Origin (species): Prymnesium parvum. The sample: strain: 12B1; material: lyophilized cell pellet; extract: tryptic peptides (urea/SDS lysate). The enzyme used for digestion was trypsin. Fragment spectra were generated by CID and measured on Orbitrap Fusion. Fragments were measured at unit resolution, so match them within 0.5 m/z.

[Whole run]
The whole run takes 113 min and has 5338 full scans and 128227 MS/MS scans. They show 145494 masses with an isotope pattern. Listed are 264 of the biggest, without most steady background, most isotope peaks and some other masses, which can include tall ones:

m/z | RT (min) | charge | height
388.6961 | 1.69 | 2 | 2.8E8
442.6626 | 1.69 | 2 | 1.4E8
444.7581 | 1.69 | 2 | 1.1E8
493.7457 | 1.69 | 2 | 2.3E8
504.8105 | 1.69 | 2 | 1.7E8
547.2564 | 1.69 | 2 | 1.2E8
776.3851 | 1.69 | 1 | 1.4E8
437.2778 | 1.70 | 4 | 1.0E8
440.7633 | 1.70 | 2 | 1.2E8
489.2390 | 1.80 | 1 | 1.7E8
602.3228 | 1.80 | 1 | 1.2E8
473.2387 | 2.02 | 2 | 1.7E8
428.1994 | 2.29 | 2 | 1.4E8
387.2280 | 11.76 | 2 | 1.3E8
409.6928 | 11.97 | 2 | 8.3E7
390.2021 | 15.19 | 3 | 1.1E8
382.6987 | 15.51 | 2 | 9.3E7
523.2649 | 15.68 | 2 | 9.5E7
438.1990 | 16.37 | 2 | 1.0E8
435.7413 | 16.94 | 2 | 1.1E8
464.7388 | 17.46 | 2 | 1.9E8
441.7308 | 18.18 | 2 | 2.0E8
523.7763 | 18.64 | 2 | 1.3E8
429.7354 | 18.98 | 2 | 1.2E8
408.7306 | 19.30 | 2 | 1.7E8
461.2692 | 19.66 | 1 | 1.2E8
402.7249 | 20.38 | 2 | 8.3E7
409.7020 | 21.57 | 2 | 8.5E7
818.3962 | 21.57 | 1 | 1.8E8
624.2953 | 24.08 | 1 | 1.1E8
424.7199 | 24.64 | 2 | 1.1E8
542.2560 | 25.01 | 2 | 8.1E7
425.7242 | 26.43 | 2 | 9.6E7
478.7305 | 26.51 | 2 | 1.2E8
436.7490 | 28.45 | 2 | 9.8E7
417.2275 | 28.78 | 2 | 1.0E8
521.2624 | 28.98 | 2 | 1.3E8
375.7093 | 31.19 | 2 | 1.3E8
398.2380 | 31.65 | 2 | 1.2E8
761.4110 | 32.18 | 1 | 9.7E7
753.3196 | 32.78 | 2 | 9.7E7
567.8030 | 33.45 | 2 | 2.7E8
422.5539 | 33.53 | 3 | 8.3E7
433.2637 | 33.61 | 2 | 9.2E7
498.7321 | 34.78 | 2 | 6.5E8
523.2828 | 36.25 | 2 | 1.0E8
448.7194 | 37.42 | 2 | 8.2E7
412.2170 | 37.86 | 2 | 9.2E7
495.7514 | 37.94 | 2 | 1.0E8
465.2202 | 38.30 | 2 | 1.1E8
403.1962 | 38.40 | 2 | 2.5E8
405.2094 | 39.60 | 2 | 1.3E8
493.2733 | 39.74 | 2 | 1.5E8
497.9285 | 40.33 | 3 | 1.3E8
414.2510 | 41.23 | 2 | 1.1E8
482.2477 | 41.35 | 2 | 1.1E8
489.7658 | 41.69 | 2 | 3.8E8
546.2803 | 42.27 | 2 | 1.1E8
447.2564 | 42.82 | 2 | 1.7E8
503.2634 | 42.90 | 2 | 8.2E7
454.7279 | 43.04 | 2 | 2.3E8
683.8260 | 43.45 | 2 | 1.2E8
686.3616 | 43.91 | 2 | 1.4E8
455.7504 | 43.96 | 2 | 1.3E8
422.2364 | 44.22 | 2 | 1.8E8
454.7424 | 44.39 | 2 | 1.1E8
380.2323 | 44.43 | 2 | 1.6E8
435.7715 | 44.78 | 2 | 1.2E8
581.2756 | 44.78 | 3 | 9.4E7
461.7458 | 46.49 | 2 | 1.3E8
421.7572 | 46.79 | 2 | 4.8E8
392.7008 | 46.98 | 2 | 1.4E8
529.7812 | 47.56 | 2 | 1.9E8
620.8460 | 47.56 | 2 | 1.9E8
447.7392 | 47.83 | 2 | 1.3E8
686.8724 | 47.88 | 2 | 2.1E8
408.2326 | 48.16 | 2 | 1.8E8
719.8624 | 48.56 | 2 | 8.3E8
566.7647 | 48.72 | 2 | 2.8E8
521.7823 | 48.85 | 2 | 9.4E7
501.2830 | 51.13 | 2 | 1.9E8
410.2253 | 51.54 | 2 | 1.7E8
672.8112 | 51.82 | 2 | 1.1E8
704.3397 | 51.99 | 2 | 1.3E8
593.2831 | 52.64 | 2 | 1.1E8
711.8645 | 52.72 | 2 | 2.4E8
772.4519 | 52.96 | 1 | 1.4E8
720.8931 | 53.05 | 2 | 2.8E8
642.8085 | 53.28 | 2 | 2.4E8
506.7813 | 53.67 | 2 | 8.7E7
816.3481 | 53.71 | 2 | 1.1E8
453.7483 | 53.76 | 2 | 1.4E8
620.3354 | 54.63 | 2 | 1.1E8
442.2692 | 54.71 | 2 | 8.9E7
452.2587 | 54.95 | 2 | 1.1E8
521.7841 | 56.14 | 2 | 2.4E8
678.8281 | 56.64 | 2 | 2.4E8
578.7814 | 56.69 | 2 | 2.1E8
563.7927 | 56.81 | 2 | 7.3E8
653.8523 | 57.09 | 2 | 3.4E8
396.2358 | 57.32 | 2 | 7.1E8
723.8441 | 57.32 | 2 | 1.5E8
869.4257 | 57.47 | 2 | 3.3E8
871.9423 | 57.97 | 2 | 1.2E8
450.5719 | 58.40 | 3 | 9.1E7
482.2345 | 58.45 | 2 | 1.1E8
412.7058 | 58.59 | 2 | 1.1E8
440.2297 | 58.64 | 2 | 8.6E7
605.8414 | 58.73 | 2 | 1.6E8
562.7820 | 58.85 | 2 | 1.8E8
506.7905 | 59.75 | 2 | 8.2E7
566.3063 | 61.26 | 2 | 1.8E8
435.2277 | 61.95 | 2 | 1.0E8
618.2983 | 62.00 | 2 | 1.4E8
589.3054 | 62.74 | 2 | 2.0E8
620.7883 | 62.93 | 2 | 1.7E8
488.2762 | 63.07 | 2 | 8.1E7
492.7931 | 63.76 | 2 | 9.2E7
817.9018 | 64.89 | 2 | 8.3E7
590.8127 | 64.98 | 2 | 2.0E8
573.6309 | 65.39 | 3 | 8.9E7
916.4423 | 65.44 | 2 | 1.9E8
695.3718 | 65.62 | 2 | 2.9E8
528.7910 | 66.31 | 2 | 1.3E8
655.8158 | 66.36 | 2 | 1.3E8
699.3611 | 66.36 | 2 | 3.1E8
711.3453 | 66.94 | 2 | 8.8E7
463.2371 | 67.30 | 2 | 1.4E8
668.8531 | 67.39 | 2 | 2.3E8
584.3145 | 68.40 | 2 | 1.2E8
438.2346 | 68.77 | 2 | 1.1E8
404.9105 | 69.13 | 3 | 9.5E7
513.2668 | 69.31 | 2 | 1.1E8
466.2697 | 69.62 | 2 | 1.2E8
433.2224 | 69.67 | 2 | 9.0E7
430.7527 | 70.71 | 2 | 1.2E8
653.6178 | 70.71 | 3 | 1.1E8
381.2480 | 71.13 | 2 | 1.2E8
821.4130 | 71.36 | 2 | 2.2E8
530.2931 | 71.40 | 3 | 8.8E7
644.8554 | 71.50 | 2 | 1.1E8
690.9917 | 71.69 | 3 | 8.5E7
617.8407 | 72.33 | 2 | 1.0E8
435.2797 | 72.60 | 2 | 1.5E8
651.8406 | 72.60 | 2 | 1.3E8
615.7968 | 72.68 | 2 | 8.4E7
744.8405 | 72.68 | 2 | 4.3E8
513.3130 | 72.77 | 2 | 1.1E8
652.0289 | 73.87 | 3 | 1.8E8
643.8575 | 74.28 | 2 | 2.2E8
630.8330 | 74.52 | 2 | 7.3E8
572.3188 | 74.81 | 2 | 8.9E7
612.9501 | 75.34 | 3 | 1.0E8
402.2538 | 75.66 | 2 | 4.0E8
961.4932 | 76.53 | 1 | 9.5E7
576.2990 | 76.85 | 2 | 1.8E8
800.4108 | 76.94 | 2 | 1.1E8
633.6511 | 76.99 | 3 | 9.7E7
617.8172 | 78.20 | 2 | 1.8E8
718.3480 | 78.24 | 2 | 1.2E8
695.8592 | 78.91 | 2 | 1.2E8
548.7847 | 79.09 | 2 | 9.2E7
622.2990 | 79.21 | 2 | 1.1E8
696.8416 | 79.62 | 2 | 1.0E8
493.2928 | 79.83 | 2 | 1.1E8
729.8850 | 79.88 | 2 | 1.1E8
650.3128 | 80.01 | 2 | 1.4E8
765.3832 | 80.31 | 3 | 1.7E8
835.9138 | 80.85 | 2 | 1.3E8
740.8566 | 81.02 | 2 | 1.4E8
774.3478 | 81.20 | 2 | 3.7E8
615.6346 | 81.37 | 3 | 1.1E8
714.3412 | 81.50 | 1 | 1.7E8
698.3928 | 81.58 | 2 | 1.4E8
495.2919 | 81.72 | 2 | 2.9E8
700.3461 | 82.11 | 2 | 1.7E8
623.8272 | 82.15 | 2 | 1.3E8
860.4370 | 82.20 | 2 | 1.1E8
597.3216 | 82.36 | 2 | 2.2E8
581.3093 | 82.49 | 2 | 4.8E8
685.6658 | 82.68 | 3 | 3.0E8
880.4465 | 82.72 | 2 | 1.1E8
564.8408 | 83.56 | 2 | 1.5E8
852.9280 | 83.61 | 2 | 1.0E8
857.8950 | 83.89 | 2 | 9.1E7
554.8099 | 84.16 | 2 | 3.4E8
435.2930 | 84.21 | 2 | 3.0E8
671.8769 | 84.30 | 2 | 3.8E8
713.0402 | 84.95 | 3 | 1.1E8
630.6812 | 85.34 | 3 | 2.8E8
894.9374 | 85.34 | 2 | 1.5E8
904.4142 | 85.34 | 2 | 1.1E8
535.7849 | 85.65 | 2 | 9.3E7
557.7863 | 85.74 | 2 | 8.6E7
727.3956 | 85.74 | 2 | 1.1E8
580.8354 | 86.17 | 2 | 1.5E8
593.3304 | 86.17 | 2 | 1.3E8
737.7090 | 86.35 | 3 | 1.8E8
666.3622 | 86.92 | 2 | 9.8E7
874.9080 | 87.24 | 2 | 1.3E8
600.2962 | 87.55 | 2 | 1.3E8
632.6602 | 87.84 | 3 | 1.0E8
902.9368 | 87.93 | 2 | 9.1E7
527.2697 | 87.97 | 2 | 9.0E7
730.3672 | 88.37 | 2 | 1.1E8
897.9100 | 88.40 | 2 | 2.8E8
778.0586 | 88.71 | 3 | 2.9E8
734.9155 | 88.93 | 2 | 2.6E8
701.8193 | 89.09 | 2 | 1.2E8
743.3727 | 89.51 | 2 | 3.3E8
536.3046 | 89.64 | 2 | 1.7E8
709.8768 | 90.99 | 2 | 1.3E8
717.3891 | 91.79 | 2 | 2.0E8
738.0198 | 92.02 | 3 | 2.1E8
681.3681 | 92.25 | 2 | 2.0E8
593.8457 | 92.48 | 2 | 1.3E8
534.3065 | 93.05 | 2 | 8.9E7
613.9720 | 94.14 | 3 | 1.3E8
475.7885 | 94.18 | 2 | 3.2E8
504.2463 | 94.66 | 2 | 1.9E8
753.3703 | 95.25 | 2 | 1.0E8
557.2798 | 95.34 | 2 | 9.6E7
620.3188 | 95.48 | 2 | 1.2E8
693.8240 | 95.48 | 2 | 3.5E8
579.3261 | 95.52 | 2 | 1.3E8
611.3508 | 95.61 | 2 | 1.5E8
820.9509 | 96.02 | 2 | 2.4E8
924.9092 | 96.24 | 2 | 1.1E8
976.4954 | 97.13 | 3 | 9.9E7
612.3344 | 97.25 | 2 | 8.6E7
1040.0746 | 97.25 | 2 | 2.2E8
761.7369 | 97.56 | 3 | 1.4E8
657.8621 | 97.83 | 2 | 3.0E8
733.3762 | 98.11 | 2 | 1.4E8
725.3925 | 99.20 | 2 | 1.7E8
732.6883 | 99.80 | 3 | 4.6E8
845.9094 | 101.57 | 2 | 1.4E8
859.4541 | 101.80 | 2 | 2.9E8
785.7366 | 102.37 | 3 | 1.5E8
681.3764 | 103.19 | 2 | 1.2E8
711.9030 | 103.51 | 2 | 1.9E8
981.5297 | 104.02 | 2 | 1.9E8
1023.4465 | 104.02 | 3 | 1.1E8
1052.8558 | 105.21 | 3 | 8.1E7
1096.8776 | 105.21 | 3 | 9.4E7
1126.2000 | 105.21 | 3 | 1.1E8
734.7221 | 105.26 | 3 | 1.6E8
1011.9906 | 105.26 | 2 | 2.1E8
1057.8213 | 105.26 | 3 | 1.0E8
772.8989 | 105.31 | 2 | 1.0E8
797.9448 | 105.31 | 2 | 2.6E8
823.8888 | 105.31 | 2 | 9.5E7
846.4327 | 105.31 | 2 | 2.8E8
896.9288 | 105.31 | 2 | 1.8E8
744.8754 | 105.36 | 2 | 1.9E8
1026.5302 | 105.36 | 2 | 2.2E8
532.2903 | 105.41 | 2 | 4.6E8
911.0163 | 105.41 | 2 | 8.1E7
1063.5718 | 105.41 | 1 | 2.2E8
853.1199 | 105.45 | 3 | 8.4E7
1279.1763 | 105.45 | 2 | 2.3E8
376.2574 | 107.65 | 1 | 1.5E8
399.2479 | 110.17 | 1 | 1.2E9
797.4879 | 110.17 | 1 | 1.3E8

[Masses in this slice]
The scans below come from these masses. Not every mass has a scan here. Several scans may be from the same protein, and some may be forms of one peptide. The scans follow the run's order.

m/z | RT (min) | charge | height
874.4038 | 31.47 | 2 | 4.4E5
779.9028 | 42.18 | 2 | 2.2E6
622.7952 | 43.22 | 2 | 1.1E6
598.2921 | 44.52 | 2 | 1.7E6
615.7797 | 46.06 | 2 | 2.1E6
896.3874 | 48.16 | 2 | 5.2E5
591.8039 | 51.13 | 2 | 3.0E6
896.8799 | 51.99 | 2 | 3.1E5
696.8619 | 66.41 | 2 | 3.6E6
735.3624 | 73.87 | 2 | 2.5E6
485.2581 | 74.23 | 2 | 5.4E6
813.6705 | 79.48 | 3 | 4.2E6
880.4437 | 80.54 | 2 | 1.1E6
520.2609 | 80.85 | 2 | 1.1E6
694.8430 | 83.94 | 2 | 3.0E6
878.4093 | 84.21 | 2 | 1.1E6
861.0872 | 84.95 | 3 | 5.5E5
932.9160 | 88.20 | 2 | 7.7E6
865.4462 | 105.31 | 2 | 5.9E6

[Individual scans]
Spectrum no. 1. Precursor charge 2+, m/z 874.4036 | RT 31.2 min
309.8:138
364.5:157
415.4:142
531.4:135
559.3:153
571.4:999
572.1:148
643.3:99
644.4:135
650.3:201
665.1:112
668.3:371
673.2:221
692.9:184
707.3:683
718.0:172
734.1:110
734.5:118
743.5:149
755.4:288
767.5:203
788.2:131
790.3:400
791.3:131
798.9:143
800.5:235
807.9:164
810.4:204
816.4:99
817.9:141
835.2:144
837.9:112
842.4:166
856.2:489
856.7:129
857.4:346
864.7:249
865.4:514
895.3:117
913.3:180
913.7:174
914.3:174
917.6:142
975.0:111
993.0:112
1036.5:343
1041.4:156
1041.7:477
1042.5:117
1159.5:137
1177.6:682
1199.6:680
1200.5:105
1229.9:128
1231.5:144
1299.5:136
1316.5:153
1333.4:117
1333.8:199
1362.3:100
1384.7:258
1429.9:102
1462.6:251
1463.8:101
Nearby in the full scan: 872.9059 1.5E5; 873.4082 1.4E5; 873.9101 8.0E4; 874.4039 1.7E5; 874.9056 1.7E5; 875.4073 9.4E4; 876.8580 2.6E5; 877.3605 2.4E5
Assignment: ATIERPSSAQGTGQTED [firm, 99%]
Source protein: Chromatin-remodeling complex ATPase (AB1Y20_006563, A0AB34IYG2)
Marked peaks: 650.3 (y6); 707.3 (y7); 835.2 (y8); 1177.6 (y12); 1333.8 (y13); 1462.6 (y14); 415.4 (b4); 571.4 (b5); 668.3 (b6); 755.4 (b7); 842.4 (b8); 913.3 (b9); 1041.7 (b10); 1199.6 (b12); 1384.7 (b14); 743.5 (b15 2+); 1159.5 (y12-H2O); 895.3 (b9-H2O); 865.4 (precursor-H2O 2+); 1042.5 (b10 isotope); 1200.5 (b12 isotope); 1463.8 (y14 isotope)

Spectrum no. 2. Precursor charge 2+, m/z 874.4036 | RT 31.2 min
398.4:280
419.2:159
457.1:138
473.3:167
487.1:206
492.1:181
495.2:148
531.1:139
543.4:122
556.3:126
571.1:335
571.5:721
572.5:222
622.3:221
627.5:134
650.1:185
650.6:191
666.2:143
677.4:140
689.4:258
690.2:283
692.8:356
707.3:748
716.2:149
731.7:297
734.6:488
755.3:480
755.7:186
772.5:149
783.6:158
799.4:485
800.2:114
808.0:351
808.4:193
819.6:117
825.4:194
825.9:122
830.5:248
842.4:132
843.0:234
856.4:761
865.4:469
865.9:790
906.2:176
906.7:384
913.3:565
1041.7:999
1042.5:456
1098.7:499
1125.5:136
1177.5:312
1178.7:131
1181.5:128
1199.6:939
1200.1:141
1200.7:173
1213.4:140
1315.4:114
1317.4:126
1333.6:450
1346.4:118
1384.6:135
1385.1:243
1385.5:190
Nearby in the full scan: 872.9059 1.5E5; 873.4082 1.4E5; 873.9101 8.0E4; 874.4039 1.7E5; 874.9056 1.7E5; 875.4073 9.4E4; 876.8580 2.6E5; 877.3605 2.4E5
Same precursor as scan 1 and at about the same time. Shared peaks include scan 1's b8, b9, b10, b12, b14, y7, y12 and y13.
Assignment: ATIERPSSAQGTGQTED [firm, 99%]
Source protein: Chromatin-remodeling complex ATPase (AB1Y20_006563, A0AB34IYG2)
Marked peaks: 492.1 (y4); 707.3 (y7); 906.7 (y9); 1177.5 (y12); 1333.6 (y13); 571.5 (b5); 755.3 (b7); 842.4 (b8); 913.3 (b9); 1041.7 (b10); 1098.7 (b11); 1199.6 (b12); 1384.6 (b14); 808.0 (b16 2+); 689.4 (y7-H2O); 690.2 (y7-NH3); 825.4 (b8-NH3); 1181.5 (b12-H2O); 543.4 (a5); 865.4 (precursor-H2O 2+); 572.5 (b5 isotope); 1042.5 (b10 isotope); 1178.7 (y12 isotope)

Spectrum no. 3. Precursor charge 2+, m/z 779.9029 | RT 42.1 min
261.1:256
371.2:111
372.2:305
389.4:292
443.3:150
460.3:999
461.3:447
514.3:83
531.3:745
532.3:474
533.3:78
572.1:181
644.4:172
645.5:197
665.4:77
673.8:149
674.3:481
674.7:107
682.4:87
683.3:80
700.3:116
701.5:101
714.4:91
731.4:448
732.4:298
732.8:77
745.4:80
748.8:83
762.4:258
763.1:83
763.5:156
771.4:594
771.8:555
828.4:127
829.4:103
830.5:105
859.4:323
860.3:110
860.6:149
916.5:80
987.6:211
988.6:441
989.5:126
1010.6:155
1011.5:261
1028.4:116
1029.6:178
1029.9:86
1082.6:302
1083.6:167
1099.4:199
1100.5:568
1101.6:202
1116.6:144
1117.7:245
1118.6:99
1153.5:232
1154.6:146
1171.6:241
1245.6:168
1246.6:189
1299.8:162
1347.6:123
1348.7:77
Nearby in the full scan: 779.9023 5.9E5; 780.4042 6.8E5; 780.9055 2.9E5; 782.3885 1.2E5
Assignment: VLTEEQQSLAAQNK [firm, 99%]
Source protein: Chromatin-remodeling complex ATPase (AB1Y20_006563, A0AB34IYG2)
Marked peaks: 261.1 (y2); 389.4 (y3); 460.3 (y4); 531.3 (y5); 644.4 (y6); 731.4 (y7); 859.4 (y8); 987.6 (y9); 1116.6 (y10); 1245.6 (y11); 674.3 (y12 2+); 443.3 (b4); 700.3 (b6); 828.4 (b7); 1028.4 (b9); 371.2 (y3-H2O); 372.2 (y3-NH3); 514.3 (y5-NH3); 714.4 (y7-NH3); 682.4 (b6-H2O); 1010.6 (b9-H2O); 1011.5 (b9-NH3); 1082.6 (b10-NH3); 1153.5 (b11-NH3); 771.4 (precursor-H2O 2+); 771.8 (precursor-NH3 2+); 860.3 (y8 isotope); 1083.6 (b10-NH3 isotope); 1154.6 (b11-NH3 isotope)

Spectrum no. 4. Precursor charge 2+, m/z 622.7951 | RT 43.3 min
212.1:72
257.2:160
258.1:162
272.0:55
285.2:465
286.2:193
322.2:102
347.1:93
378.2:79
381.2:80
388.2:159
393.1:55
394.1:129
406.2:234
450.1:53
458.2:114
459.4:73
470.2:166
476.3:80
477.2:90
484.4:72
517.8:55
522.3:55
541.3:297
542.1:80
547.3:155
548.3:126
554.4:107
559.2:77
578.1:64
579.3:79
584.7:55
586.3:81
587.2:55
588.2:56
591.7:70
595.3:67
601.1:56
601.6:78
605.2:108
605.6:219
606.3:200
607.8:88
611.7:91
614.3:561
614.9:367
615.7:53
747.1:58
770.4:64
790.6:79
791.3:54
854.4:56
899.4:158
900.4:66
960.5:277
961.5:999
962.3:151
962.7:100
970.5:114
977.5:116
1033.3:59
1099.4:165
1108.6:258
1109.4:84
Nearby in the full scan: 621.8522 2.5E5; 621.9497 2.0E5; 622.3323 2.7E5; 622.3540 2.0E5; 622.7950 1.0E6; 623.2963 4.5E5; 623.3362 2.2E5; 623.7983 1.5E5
Assignment: HFGLQDAEAEK [firm, 99%]
Source protein: Chromatin-remodeling complex ATPase (AB1Y20_006563, A0AB34IYG2)
Marked peaks: 347.1 (y3); 476.3 (y4); 547.3 (y5); 790.6 (y7); 960.5 (y9); 554.4 (y10 2+); 285.2 (b2); 258.1 (y2-H2O); 458.2 (y4-H2O); 257.2 (a2)

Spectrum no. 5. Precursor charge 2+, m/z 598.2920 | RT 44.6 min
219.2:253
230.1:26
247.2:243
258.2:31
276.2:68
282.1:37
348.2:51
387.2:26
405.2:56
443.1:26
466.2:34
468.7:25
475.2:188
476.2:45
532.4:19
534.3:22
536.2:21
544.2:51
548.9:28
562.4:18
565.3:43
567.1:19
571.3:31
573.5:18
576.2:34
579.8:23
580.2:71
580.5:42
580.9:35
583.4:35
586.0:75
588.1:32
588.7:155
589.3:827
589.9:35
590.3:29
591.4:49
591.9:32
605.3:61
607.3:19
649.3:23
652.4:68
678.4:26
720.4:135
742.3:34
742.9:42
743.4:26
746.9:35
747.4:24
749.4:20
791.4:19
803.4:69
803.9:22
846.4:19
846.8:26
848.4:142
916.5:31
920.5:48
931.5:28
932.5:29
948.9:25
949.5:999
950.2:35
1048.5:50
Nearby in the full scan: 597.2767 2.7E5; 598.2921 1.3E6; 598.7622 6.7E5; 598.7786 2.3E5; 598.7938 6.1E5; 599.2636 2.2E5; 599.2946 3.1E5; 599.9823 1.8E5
Assignment: FVTQDSIEEK [firm, 99%]
Source protein: Chromatin-remodeling complex ATPase (AB1Y20_006563, A0AB34IYG2)
Marked peaks: 276.2 (y2); 405.2 (y3); 605.3 (y5); 720.4 (y6); 848.4 (y7); 949.5 (y8); 475.2 (y8 2+); 1048.5 (y9); 247.2 (b2); 348.2 (b3); 591.4 (b5); 678.4 (b6); 791.4 (b7); 920.5 (b8); 258.2 (y2-H2O); 387.2 (y3-H2O); 931.5 (y8-H2O); 932.5 (y8-NH3); 219.2 (a2); 589.3 (precursor-H2O 2+)

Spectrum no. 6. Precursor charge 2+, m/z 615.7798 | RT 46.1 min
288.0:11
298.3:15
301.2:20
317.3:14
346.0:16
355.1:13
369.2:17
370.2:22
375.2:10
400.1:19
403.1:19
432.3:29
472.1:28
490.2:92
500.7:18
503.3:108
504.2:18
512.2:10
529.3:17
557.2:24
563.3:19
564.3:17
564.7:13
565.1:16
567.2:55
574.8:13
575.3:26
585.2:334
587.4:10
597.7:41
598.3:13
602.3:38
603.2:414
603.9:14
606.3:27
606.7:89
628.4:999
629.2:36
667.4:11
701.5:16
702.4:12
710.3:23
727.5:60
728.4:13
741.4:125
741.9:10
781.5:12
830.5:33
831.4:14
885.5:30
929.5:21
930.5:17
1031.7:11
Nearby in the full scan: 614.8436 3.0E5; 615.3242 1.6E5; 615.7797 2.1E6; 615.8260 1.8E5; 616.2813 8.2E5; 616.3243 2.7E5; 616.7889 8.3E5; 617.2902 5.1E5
Assignment: DDDGSIPVDAAR [firm, 99%]
Source protein: Cysteinyl-tRNA ligase anticodon binding domain-containing protein (AB1Y20_023427, A0AB34JGZ5)
Marked peaks: 432.3 (y4); 628.4 (y6); 741.4 (y7); 885.5 (y9); 490.2 (b5); 603.2 (b6); 472.1 (b5-H2O); 585.2 (b6-H2O); 575.3 (a6); 606.7 (precursor-H2O 2+); 629.2 (y6 isotope)

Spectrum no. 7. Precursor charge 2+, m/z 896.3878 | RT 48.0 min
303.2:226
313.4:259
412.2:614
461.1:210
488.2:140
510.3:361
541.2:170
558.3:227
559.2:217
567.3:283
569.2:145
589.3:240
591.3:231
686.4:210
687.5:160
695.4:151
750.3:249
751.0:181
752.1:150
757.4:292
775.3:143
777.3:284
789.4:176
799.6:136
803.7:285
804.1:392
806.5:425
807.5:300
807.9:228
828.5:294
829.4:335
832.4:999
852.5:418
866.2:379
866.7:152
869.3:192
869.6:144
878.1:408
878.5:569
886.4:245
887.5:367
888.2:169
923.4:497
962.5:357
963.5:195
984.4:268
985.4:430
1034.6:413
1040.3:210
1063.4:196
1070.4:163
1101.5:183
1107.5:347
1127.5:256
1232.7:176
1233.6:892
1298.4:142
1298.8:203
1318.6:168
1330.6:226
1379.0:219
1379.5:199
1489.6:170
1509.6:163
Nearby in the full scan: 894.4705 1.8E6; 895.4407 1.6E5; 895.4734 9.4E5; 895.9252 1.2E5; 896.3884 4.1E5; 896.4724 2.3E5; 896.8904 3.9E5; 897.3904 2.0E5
Assignment: GAGPPNGGGGFGGGGGGAYGDR [firm, 99%]
Source protein: Cysteinyl-tRNA ligase anticodon binding domain-containing protein (AB1Y20_023427, A0AB34JGZ5)
Marked peaks: 510.3 (y4); 695.4 (y7); 866.2 (y10); 923.4 (y11); 1070.4 (y12); 1127.5 (y13); 1298.8 (y16); 1509.6 (y18); 804.1 (y19 2+); 832.4 (y20 2+); 869.3 (b11); 1040.3 (b14); 591.3 (b8-NH3); 887.5 (precursor-H2O 2+)

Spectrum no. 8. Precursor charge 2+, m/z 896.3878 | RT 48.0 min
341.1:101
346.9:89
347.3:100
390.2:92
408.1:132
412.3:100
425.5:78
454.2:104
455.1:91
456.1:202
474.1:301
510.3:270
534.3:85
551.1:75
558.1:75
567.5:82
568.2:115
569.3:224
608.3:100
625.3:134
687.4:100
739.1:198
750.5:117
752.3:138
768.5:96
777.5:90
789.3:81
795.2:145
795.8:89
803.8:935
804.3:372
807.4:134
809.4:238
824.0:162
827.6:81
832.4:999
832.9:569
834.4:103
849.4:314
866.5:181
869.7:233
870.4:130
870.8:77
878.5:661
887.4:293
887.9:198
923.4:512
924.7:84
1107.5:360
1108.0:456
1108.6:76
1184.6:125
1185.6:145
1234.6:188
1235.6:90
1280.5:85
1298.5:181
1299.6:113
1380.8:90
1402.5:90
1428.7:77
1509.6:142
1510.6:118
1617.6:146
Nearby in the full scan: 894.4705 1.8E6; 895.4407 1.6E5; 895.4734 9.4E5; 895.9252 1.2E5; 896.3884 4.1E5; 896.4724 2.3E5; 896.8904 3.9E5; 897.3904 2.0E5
Same precursor as scan 7 and at about the same time. Recurring here: that scan's y4, y10, y11, y16, y18, y19 2+ and y20 2+.
Assignment: GAGPPNGGGGFGGGGGGAYGDR [firm, 99%]
Source protein: Cysteinyl-tRNA ligase anticodon binding domain-containing protein (AB1Y20_023427, A0AB34JGZ5)
Marked peaks: 347.3 (y3); 510.3 (y4); 752.3 (y8); 809.4 (y9); 866.5 (y10); 923.4 (y11); 1184.6 (y14); 1298.5 (y16); 1509.6 (y18); 803.8 (y19 2+); 832.4 (y20 2+); 551.1 (b7); 608.3 (b8); 1617.6 (b21); 849.4 (y10-NH3); 1280.5 (y16-H2O); 534.3 (b7-NH3); 1428.7 (b19-NH3); 887.4 (precursor-H2O 2+); 1299.6 (y16 isotope); 1510.6 (y18 isotope)

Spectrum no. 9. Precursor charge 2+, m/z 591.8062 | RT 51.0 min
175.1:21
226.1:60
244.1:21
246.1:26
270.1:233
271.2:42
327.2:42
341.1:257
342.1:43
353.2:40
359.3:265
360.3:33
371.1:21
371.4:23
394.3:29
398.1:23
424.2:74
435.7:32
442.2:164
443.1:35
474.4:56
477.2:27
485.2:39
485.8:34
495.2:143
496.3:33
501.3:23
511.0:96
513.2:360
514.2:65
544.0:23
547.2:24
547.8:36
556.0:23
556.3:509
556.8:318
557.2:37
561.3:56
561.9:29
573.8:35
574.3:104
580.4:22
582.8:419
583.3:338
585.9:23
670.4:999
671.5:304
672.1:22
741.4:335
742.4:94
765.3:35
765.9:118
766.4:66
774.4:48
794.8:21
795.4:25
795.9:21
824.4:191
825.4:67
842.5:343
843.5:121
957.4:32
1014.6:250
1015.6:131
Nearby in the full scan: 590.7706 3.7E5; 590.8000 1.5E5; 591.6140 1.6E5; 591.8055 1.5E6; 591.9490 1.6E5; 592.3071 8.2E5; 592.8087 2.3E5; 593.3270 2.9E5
Assignment: APGDTAPVDLAR [firm, 99%]
Source protein: Cysteinyl-tRNA ligase anticodon binding domain-containing protein (AB1Y20_023427, A0AB34JGZ5)
Marked peaks: 175.1 (y1); 246.1 (y2); 359.3 (y3); 474.4 (y4); 670.4 (y6); 741.4 (y7); 842.5 (y8); 1014.6 (y10); 556.3 (y11 2+); 226.1 (b3); 341.1 (b4); 442.2 (b5); 513.2 (b6); 824.4 (b9); 424.2 (b5-H2O); 495.2 (b6-H2O); 485.2 (a6); 582.8 (precursor-H2O 2+); 360.3 (y3 isotope); 443.1 (b5 isotope); 496.3 (b6-H2O isotope); 514.2 (b6 isotope); 671.5 (y6 isotope); 742.4 (y7 isotope); 825.4 (b9 isotope); 843.5 (y8 isotope); 1015.6 (y10 isotope)

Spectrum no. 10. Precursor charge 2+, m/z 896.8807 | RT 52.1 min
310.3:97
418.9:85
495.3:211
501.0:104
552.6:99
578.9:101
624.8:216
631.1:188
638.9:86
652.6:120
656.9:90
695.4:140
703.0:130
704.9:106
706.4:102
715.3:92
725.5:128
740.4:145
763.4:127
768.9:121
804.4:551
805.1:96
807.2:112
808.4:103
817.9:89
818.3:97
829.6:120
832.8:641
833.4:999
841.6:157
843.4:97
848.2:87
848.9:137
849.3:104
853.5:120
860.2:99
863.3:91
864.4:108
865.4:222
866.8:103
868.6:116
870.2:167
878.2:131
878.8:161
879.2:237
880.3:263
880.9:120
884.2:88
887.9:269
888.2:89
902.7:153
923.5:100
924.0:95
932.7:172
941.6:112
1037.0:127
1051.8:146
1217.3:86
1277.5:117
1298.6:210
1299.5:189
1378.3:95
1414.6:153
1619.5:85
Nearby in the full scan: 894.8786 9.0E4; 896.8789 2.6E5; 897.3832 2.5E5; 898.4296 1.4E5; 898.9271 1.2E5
Relative to scan 7, the neutral mass is about 0.99 Da heavier. Shared peaks include that scan's y7, y11, y16, y19 2+ and y20 2+.
Assignment: GAGPPN(+0.98)GGGGFGGGGGGAYGDR [good, 85%]
Source protein: Cysteinyl-tRNA ligase anticodon binding domain-containing protein (AB1Y20_023427, A0AB34JGZ5)
Marked peaks: 695.4 (y7); 923.5 (y11); 1298.6 (y16); 804.4 (y19 2+); 832.8 (y20 2+); 868.6 (y21 2+); 495.3 (b6); 849.3 (y10-NH3); 706.4 (b10-NH3); 853.5 (b11-NH3); 887.9 (precursor-H2O 2+); 1299.5 (y16 isotope)

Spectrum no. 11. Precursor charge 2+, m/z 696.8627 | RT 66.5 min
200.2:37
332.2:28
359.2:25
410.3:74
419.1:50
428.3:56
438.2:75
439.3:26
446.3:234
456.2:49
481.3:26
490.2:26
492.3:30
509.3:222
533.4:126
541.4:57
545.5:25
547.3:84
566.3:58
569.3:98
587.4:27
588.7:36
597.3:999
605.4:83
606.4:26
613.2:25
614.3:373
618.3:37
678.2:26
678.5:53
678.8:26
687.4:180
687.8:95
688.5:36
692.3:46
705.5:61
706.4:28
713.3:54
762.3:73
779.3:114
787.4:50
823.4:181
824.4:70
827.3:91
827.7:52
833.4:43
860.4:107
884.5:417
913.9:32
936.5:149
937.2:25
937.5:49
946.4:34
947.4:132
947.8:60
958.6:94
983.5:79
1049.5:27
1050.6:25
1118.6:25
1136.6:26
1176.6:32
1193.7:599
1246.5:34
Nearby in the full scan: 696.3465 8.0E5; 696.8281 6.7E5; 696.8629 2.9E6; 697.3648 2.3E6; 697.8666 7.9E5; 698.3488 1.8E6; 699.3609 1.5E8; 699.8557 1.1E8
Assignment: AQPLVGMYSPTTK [good, 90%]
Source protein: protein disulfide-isomerase (AB1Y20_018776, A0AB34JT38)
Marked peaks: 446.3 (y4); 533.4 (y5); 827.3 (y7); 884.5 (y8); 983.5 (y9); 1193.7 (y11); 597.3 (y11 2+); 200.2 (b2); 410.3 (b4); 509.3 (b5); 566.3 (b6); 860.4 (b8); 947.4 (b9); 1246.5 (b12); 332.2 (y3-NH3); 428.3 (y4-H2O); 1176.6 (y11-NH3); 481.3 (a5); 687.8 (precursor-H2O 2+)

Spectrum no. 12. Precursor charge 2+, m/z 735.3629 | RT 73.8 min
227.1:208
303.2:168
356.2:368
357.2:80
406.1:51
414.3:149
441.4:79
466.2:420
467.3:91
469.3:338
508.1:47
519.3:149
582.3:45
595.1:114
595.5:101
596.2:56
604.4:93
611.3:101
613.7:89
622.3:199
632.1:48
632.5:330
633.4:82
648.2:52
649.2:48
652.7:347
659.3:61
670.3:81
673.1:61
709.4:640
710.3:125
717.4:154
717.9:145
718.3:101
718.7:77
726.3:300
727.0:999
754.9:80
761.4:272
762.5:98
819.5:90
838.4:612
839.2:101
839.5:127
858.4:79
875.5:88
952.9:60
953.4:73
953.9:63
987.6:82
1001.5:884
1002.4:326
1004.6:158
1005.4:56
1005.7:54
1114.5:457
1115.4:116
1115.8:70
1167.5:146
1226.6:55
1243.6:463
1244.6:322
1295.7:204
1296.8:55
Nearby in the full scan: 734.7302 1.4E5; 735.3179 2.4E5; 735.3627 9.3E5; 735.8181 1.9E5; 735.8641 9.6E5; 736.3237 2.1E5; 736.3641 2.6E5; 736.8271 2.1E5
Assignment: IIELYENEYQR [firm, 99%]
Source protein: Chromatin-remodeling complex ATPase (AB1Y20_006563, A0AB34IYG2)
Marked peaks: 303.2 (y2); 466.2 (y3); 595.5 (y4); 709.4 (y5); 838.4 (y6); 1001.5 (y7); 1114.5 (y8); 1243.6 (y9); 622.3 (y9 2+); 227.1 (b2); 356.2 (b3); 469.3 (b4); 632.5 (b5); 761.4 (b6); 875.5 (b7); 1004.6 (b8); 1167.5 (b9); 1295.7 (b10); 1226.6 (y9-NH3); 858.4 (b7-NH3); 987.6 (b8-NH3); 441.4 (a4); 604.4 (a5); 726.3 (precursor-H2O 2+); 357.2 (b3 isotope); 467.3 (y3 isotope); 633.4 (b5 isotope); 710.3 (y5 isotope); 762.5 (b6 isotope); 839.2 (y6 isotope); 1002.4 (y7 isotope); 1005.4 (b8 isotope); 1115.4 (y8 isotope); 1244.6 (y9 isotope); 1296.8 (b10 isotope)

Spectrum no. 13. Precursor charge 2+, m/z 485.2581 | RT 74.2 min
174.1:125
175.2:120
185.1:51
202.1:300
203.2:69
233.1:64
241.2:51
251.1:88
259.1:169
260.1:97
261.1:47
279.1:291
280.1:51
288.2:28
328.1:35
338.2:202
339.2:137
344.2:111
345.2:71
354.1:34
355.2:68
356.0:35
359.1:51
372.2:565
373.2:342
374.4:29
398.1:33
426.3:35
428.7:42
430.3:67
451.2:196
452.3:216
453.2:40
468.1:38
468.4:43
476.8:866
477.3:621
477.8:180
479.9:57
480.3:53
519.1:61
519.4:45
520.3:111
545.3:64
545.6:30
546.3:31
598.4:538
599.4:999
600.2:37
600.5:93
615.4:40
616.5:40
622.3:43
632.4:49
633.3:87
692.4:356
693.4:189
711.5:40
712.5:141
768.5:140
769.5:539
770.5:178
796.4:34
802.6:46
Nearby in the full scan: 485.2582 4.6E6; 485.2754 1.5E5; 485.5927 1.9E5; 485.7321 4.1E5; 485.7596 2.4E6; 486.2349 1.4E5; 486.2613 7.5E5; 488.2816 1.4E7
Assignment: NSGLFLYR [firm, 99%]
Source protein: protein disulfide-isomerase (AB1Y20_018776, A0AB34JT38)
Marked peaks: 175.2 (y1); 338.2 (y2); 451.2 (y3); 598.4 (y4); 711.5 (y5); 768.5 (y6); 202.1 (b2); 259.1 (b3); 372.2 (b4); 519.4 (b5); 632.4 (b6); 185.1 (b2-NH3); 241.2 (b3-H2O); 354.1 (b4-H2O); 355.2 (b4-NH3); 615.4 (b6-NH3); 174.1 (a2)

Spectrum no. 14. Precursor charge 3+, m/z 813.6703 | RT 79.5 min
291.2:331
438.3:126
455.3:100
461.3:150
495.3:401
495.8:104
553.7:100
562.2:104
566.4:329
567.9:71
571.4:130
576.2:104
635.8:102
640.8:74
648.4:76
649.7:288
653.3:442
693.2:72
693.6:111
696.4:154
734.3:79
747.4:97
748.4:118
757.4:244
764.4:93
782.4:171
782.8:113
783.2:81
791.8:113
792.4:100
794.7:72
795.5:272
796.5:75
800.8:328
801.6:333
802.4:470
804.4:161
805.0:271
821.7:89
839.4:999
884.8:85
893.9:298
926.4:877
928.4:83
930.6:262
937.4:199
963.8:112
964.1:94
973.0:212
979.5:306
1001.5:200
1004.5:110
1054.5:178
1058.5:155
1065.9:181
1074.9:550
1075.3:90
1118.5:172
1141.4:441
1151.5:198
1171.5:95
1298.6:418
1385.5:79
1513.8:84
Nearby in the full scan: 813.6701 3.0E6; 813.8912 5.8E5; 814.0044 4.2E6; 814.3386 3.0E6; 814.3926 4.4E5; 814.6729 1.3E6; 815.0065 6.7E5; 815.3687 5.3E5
Assignment: DGANHYSGSDFFSQSGESAGFSGK [firm, 99%]
Source protein: protein disulfide-isomerase (AB1Y20_018776, A0AB34JT38)
Marked peaks: 291.2 (y3); 438.3 (y4); 566.4 (y6); 653.3 (y7); 782.4 (y8); 839.4 (y9); 926.4 (y10); 1054.5 (y11); 1141.4 (y12); 571.4 (y12 2+); 802.4 (b8); 1004.5 (b10); 1151.5 (b11); 576.2 (b11 2+); 1298.6 (b12); 649.7 (b12 2+); 1385.5 (b13); 693.6 (b13 2+); 757.4 (b14 2+); 800.8 (b15 2+); 893.9 (b17 2+); 937.4 (b18 2+); 1001.5 (b20 2+); 1074.9 (b21 2+); 1118.5 (b22 2+); 764.4 (y8-H2O); 640.8 (b12-H2O 2+); 748.4 (b14-H2O 2+); 495.3 (y5 or b5); 964.1 (b19-H2O 2+ or y19-H2O 2+); 973.0 (y19 2+ or b19 2+)

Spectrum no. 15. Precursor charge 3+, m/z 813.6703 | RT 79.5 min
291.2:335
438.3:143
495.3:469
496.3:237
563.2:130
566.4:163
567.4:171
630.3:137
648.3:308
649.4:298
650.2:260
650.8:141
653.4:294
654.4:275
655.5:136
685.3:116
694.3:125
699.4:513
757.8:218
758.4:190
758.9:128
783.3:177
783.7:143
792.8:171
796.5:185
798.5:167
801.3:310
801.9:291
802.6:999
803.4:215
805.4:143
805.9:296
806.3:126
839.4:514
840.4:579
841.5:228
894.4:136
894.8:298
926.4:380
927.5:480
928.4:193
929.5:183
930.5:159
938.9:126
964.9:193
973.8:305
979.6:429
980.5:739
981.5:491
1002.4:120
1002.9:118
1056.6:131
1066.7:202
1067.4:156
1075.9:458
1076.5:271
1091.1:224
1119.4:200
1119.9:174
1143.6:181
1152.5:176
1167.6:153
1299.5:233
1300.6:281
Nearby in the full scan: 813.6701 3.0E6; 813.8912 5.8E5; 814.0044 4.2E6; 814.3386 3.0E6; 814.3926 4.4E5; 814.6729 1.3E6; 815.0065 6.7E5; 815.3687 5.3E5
Same precursor as scan 14 and at about the same time. Shared peaks include that scan's y3, y4, y6, y7, y9 and y10.
Assignment: DGANHYSGSDFFSQSGESAGFSGK [good, 90%]
Source protein: protein disulfide-isomerase (AB1Y20_018776, A0AB34JT38)
Marked peaks: 291.2 (y3); 438.3 (y4); 566.4 (y6); 653.4 (y7); 839.4 (y9); 926.4 (y10); 630.3 (a6); 495.3 (y5 or b5)

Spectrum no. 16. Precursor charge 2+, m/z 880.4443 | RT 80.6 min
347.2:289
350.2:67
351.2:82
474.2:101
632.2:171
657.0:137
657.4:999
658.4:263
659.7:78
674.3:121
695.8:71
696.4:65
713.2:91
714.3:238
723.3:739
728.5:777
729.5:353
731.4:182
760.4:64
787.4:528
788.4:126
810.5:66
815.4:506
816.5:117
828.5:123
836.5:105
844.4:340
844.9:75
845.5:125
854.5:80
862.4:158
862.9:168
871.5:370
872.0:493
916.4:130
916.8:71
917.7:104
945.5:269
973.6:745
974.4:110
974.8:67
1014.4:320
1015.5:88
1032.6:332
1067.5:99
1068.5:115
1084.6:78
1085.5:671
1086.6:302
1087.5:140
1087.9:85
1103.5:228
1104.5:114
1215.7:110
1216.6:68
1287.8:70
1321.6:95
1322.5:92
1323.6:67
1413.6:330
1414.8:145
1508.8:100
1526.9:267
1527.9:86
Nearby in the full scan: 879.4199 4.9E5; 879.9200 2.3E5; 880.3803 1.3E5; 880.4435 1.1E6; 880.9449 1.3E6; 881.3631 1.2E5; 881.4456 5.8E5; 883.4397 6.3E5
Assignment: DVVC(+57.02)AELGTSAPNVISK [firm, 99%]
Source protein: Chromatin-remodeling complex ATPase (AB1Y20_006563, A0AB34IYG2)
Marked peaks: 347.2 (y3); 657.4 (y6); 728.5 (y7); 815.4 (y8); 916.4 (y9); 973.6 (y10); 1086.6 (y11); 1215.7 (y12); 474.2 (b4); 674.3 (b6); 787.4 (b7); 844.4 (b8); 945.5 (b9); 1032.6 (b10); 1103.5 (b11); 1413.6 (b14); 1526.9 (b15); 1014.4 (b10-H2O); 1085.5 (b11-H2O); 1508.8 (b15-H2O); 871.5 (precursor-H2O 2+); 658.4 (y6 isotope); 729.5 (y7 isotope); 788.4 (b7 isotope); 816.5 (y8 isotope); 974.4 (y10 isotope); 1015.5 (b10-H2O isotope); 1087.5 (y11 isotope); 1104.5 (b11 isotope); 1216.6 (y12 isotope); 1414.8 (b14 isotope); 1527.9 (b15 isotope)

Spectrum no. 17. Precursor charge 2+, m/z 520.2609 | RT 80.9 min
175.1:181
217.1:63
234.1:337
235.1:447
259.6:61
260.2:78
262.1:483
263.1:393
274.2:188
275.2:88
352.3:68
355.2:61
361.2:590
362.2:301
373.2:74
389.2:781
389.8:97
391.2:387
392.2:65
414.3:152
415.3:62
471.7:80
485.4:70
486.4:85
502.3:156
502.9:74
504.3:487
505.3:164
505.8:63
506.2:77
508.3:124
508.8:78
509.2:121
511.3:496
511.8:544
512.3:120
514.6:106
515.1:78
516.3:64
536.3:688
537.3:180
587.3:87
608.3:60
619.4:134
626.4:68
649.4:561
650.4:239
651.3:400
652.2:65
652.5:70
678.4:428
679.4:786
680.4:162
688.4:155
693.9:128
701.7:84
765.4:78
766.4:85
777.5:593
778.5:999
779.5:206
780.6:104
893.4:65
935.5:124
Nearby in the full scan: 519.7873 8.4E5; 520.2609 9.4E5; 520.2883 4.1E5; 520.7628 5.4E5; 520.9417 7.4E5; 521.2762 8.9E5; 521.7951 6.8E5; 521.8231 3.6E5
Assignment: DFQLFNQK [firm, 99%]
Source protein: Chromatin-remodeling complex ATPase (AB1Y20_006563, A0AB34IYG2)
Marked peaks: 275.2 (y2); 389.2 (y3); 536.3 (y4); 649.4 (y5); 777.5 (y6); 391.2 (b3); 504.3 (b4); 651.3 (b5); 765.4 (b6); 893.4 (b7); 373.2 (b3-H2O); 235.1 (a2); 511.8 (precursor-H2O 2+); 392.2 (b3 isotope); 505.3 (b4 isotope); 537.3 (y4 isotope); 650.4 (y5 isotope); 652.2 (b5 isotope)

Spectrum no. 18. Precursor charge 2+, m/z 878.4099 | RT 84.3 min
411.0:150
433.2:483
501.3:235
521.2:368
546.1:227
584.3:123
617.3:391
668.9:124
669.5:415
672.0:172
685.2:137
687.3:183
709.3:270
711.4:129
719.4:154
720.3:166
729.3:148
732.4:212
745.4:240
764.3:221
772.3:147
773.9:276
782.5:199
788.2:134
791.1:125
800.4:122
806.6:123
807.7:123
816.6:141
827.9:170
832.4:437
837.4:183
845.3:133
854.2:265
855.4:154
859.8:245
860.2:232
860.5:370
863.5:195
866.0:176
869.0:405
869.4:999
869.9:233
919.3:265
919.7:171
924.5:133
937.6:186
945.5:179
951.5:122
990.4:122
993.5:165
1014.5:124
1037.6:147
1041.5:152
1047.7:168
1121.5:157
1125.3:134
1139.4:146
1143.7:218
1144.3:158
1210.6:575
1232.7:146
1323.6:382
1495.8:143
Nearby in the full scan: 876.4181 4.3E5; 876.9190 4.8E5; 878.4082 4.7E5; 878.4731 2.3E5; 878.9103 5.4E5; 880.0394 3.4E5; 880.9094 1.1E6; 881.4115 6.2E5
Assignment: DMDALYQSSGAALTANK [firm, 99%]
Source protein: Chromatin-remodeling complex ATPase (AB1Y20_006563, A0AB34IYG2)
Marked peaks: 617.3 (y6); 745.4 (y8); 832.4 (y9); 919.3 (y10); 1047.7 (y11); 1210.6 (y12); 1323.6 (y13); 709.3 (b6); 837.4 (b7); 924.5 (b8); 1139.4 (b11); 1495.8 (b15); 993.5 (b9-H2O); 1121.5 (b11-H2O); 433.2 (y4 or b4); 546.1 (b5 or y5); 869.4 (precursor-H2O 2+)

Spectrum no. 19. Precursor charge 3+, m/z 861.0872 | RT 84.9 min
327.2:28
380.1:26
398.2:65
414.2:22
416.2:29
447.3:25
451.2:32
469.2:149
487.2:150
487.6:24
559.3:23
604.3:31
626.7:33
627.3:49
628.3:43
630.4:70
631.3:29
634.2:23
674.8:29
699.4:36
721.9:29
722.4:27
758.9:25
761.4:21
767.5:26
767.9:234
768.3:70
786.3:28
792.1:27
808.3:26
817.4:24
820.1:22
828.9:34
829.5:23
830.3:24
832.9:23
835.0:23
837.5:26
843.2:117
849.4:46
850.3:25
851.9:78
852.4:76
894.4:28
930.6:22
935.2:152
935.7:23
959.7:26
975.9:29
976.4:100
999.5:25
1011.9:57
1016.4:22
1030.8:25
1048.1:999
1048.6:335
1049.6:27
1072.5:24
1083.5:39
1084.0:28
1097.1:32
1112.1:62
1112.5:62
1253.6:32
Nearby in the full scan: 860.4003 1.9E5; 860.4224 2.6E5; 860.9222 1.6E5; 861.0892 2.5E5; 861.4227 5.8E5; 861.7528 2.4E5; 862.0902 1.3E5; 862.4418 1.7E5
Assignment: ASEAGAPEPSIEGPTEAEIAELKER [good, 90%]
Source protein: Chromatin-remodeling complex ATPase (AB1Y20_006563, A0AB34IYG2)
Marked peaks: 721.9 (y13 2+); 843.2 (y15 2+); 935.2 (y17 2+); 1048.1 (y19 2+); 1112.1 (y21 2+); 416.2 (b5); 487.2 (b6); 414.2 (y3-H2O); 398.2 (b5-H2O); 469.2 (b6-H2O)

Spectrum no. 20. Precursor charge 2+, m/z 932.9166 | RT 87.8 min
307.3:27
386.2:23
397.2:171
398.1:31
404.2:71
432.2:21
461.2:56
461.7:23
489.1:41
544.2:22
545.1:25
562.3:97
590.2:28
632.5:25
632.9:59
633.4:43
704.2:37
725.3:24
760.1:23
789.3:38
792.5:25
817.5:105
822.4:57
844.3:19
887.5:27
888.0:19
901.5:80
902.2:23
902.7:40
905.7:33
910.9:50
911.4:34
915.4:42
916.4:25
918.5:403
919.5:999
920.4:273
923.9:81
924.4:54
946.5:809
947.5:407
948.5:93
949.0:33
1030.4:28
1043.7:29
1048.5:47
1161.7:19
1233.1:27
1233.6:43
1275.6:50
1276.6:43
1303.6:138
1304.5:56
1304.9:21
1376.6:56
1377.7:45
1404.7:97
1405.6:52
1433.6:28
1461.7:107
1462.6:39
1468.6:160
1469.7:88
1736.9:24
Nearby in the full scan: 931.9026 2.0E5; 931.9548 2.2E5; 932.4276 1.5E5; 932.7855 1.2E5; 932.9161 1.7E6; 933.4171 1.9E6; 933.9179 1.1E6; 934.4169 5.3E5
Assignment: none found

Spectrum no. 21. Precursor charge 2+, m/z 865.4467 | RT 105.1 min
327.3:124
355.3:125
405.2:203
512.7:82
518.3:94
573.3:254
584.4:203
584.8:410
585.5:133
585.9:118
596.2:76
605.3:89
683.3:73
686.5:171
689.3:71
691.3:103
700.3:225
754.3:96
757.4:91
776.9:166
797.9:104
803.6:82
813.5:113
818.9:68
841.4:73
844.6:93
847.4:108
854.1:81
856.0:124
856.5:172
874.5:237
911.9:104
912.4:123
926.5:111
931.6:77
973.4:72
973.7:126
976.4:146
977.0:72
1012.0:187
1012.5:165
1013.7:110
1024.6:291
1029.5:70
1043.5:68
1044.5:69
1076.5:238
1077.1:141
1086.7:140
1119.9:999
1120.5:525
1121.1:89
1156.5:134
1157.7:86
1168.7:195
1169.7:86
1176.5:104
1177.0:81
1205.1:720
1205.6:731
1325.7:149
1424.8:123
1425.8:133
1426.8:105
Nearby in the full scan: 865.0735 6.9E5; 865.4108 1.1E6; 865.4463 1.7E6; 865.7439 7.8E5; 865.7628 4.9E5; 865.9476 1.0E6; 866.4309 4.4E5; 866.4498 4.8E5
Assignment: TQVDEALVDQLITER [good, 90%]
Source protein: Cysteinyl-tRNA ligase anticodon binding domain-containing protein (AB1Y20_023427, A0AB34JGZ5)
Marked peaks: 405.2 (y3); 518.3 (y4); 874.5 (y7); 1086.7 (y9); 1157.7 (y10); 573.3 (b5); 757.4 (b7); 1325.7 (b12)

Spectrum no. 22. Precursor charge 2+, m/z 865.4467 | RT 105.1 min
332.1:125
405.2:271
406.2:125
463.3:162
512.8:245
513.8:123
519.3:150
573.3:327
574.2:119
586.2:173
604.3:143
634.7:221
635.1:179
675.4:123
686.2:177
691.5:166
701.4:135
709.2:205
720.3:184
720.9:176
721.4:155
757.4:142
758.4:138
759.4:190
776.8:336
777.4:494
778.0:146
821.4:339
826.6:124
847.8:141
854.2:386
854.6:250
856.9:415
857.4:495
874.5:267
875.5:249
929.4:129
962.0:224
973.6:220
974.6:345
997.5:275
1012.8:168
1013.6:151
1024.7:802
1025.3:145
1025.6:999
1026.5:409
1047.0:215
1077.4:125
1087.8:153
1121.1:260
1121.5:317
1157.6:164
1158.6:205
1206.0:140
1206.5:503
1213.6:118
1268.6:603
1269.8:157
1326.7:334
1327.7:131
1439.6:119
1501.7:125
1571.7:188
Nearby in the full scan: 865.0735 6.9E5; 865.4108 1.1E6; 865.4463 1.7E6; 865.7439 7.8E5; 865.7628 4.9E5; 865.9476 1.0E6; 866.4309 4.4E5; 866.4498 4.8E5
Same precursor as scan 21 and at about the same time. The peaks in common include that scan's b5, b7, y3, y7 and y10.
Assignment: TQVDEALVDQLITER [fair, 65%]; or VAMGAAAAGRVAMGAAAAGR [speculative, 15%]
The fragments do not clearly separate these candidates.
Source protein: Cysteinyl-tRNA ligase anticodon binding domain-containing protein (AB1Y20_023427, A0AB34JGZ5), if the peptide is right
Marked peaks (best match): 405.2 (y3); 759.4 (y6); 874.5 (y7); 973.6 (y8); 1157.6 (y10); 701.4 (y12 2+); 573.3 (b5); 757.4 (b7); 574.2 (b5 isotope)

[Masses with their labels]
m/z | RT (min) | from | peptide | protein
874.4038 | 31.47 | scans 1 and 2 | ATIERPSSAQGTGQTED | Chromatin-remodeling complex ATPase (A0AB34IYG2)
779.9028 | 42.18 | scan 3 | VLTEEQQSLAAQNK | Chromatin-remodeling complex ATPase (A0AB34IYG2)
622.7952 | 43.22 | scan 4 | HFGLQDAEAEK | Chromatin-remodeling complex ATPase (A0AB34IYG2)
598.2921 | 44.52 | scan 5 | FVTQDSIEEK | Chromatin-remodeling complex ATPase (A0AB34IYG2)
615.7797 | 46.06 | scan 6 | DDDGSIPVDAAR | Cysteinyl-tRNA ligase anticodon binding domain-containing protein (A0AB34JGZ5)
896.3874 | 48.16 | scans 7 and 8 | GAGPPNGGGGFGGGGGGAYGDR | Cysteinyl-tRNA ligase anticodon binding domain-containing protein (A0AB34JGZ5)
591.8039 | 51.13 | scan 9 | APGDTAPVDLAR | Cysteinyl-tRNA ligase anticodon binding domain-containing protein (A0AB34JGZ5)
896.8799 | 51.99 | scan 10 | GAGPPN(+0.98)GGGGFGGGGGGAYGDR | Cysteinyl-tRNA ligase anticodon binding domain-containing protein (A0AB34JGZ5)
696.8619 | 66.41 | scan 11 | AQPLVGMYSPTTK | protein disulfide-isomerase (A0AB34JT38)
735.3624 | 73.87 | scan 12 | IIELYENEYQR | Chromatin-remodeling complex ATPase (A0AB34IYG2)
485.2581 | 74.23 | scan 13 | NSGLFLYR | protein disulfide-isomerase (A0AB34JT38)
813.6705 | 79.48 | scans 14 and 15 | DGANHYSGSDFFSQSGESAGFSGK | protein disulfide-isomerase (A0AB34JT38)
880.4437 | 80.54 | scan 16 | DVVC(+57.02)AELGTSAPNVISK | Chromatin-remodeling complex ATPase (A0AB34IYG2)
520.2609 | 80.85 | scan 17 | DFQLFNQK | Chromatin-remodeling complex ATPase (A0AB34IYG2)
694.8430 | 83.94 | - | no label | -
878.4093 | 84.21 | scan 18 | DMDALYQSSGAALTANK | Chromatin-remodeling complex ATPase (A0AB34IYG2)
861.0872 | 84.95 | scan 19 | ASEAGAPEPSIEGPTEAEIAELKER | Chromatin-remodeling complex ATPase (A0AB34IYG2)
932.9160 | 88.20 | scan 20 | no label | -
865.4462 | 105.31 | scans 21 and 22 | TQVDEALVDQLITER | Cysteinyl-tRNA ligase anticodon binding domain-containing protein (A0AB34JGZ5)

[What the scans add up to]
- Scans 1, 2, 3, 4, 5, 12, 16, 17, 18 and 19: 9 peptides of Chromatin-remodeling complex ATPase (AB1Y20_006563, A0AB34IYG2). These scans cover residues 59-75, 163-176, 202-212, 514-530, 697-706, 868-875, 877-887, 898-922 and 1111-1127 of its 1127 residues.
- Scans 6, 7, 8, 9, 10 and 21: 4 peptides of Cysteinyl-tRNA ligase anticodon binding domain-containing protein (AB1Y20_023427, A0AB34JGZ5). These scans cover residues 202-216, 297-308, 366-377 and 422-443 of its 603 residues. Scan 22 may belong here too.
- Scans 11, 13, 14 and 15: 3 peptides of protein disulfide-isomerase (AB1Y20_018776, A0AB34JT38). These scans cover residues 151-158, 193-205 and 280-303 of its 348 residues.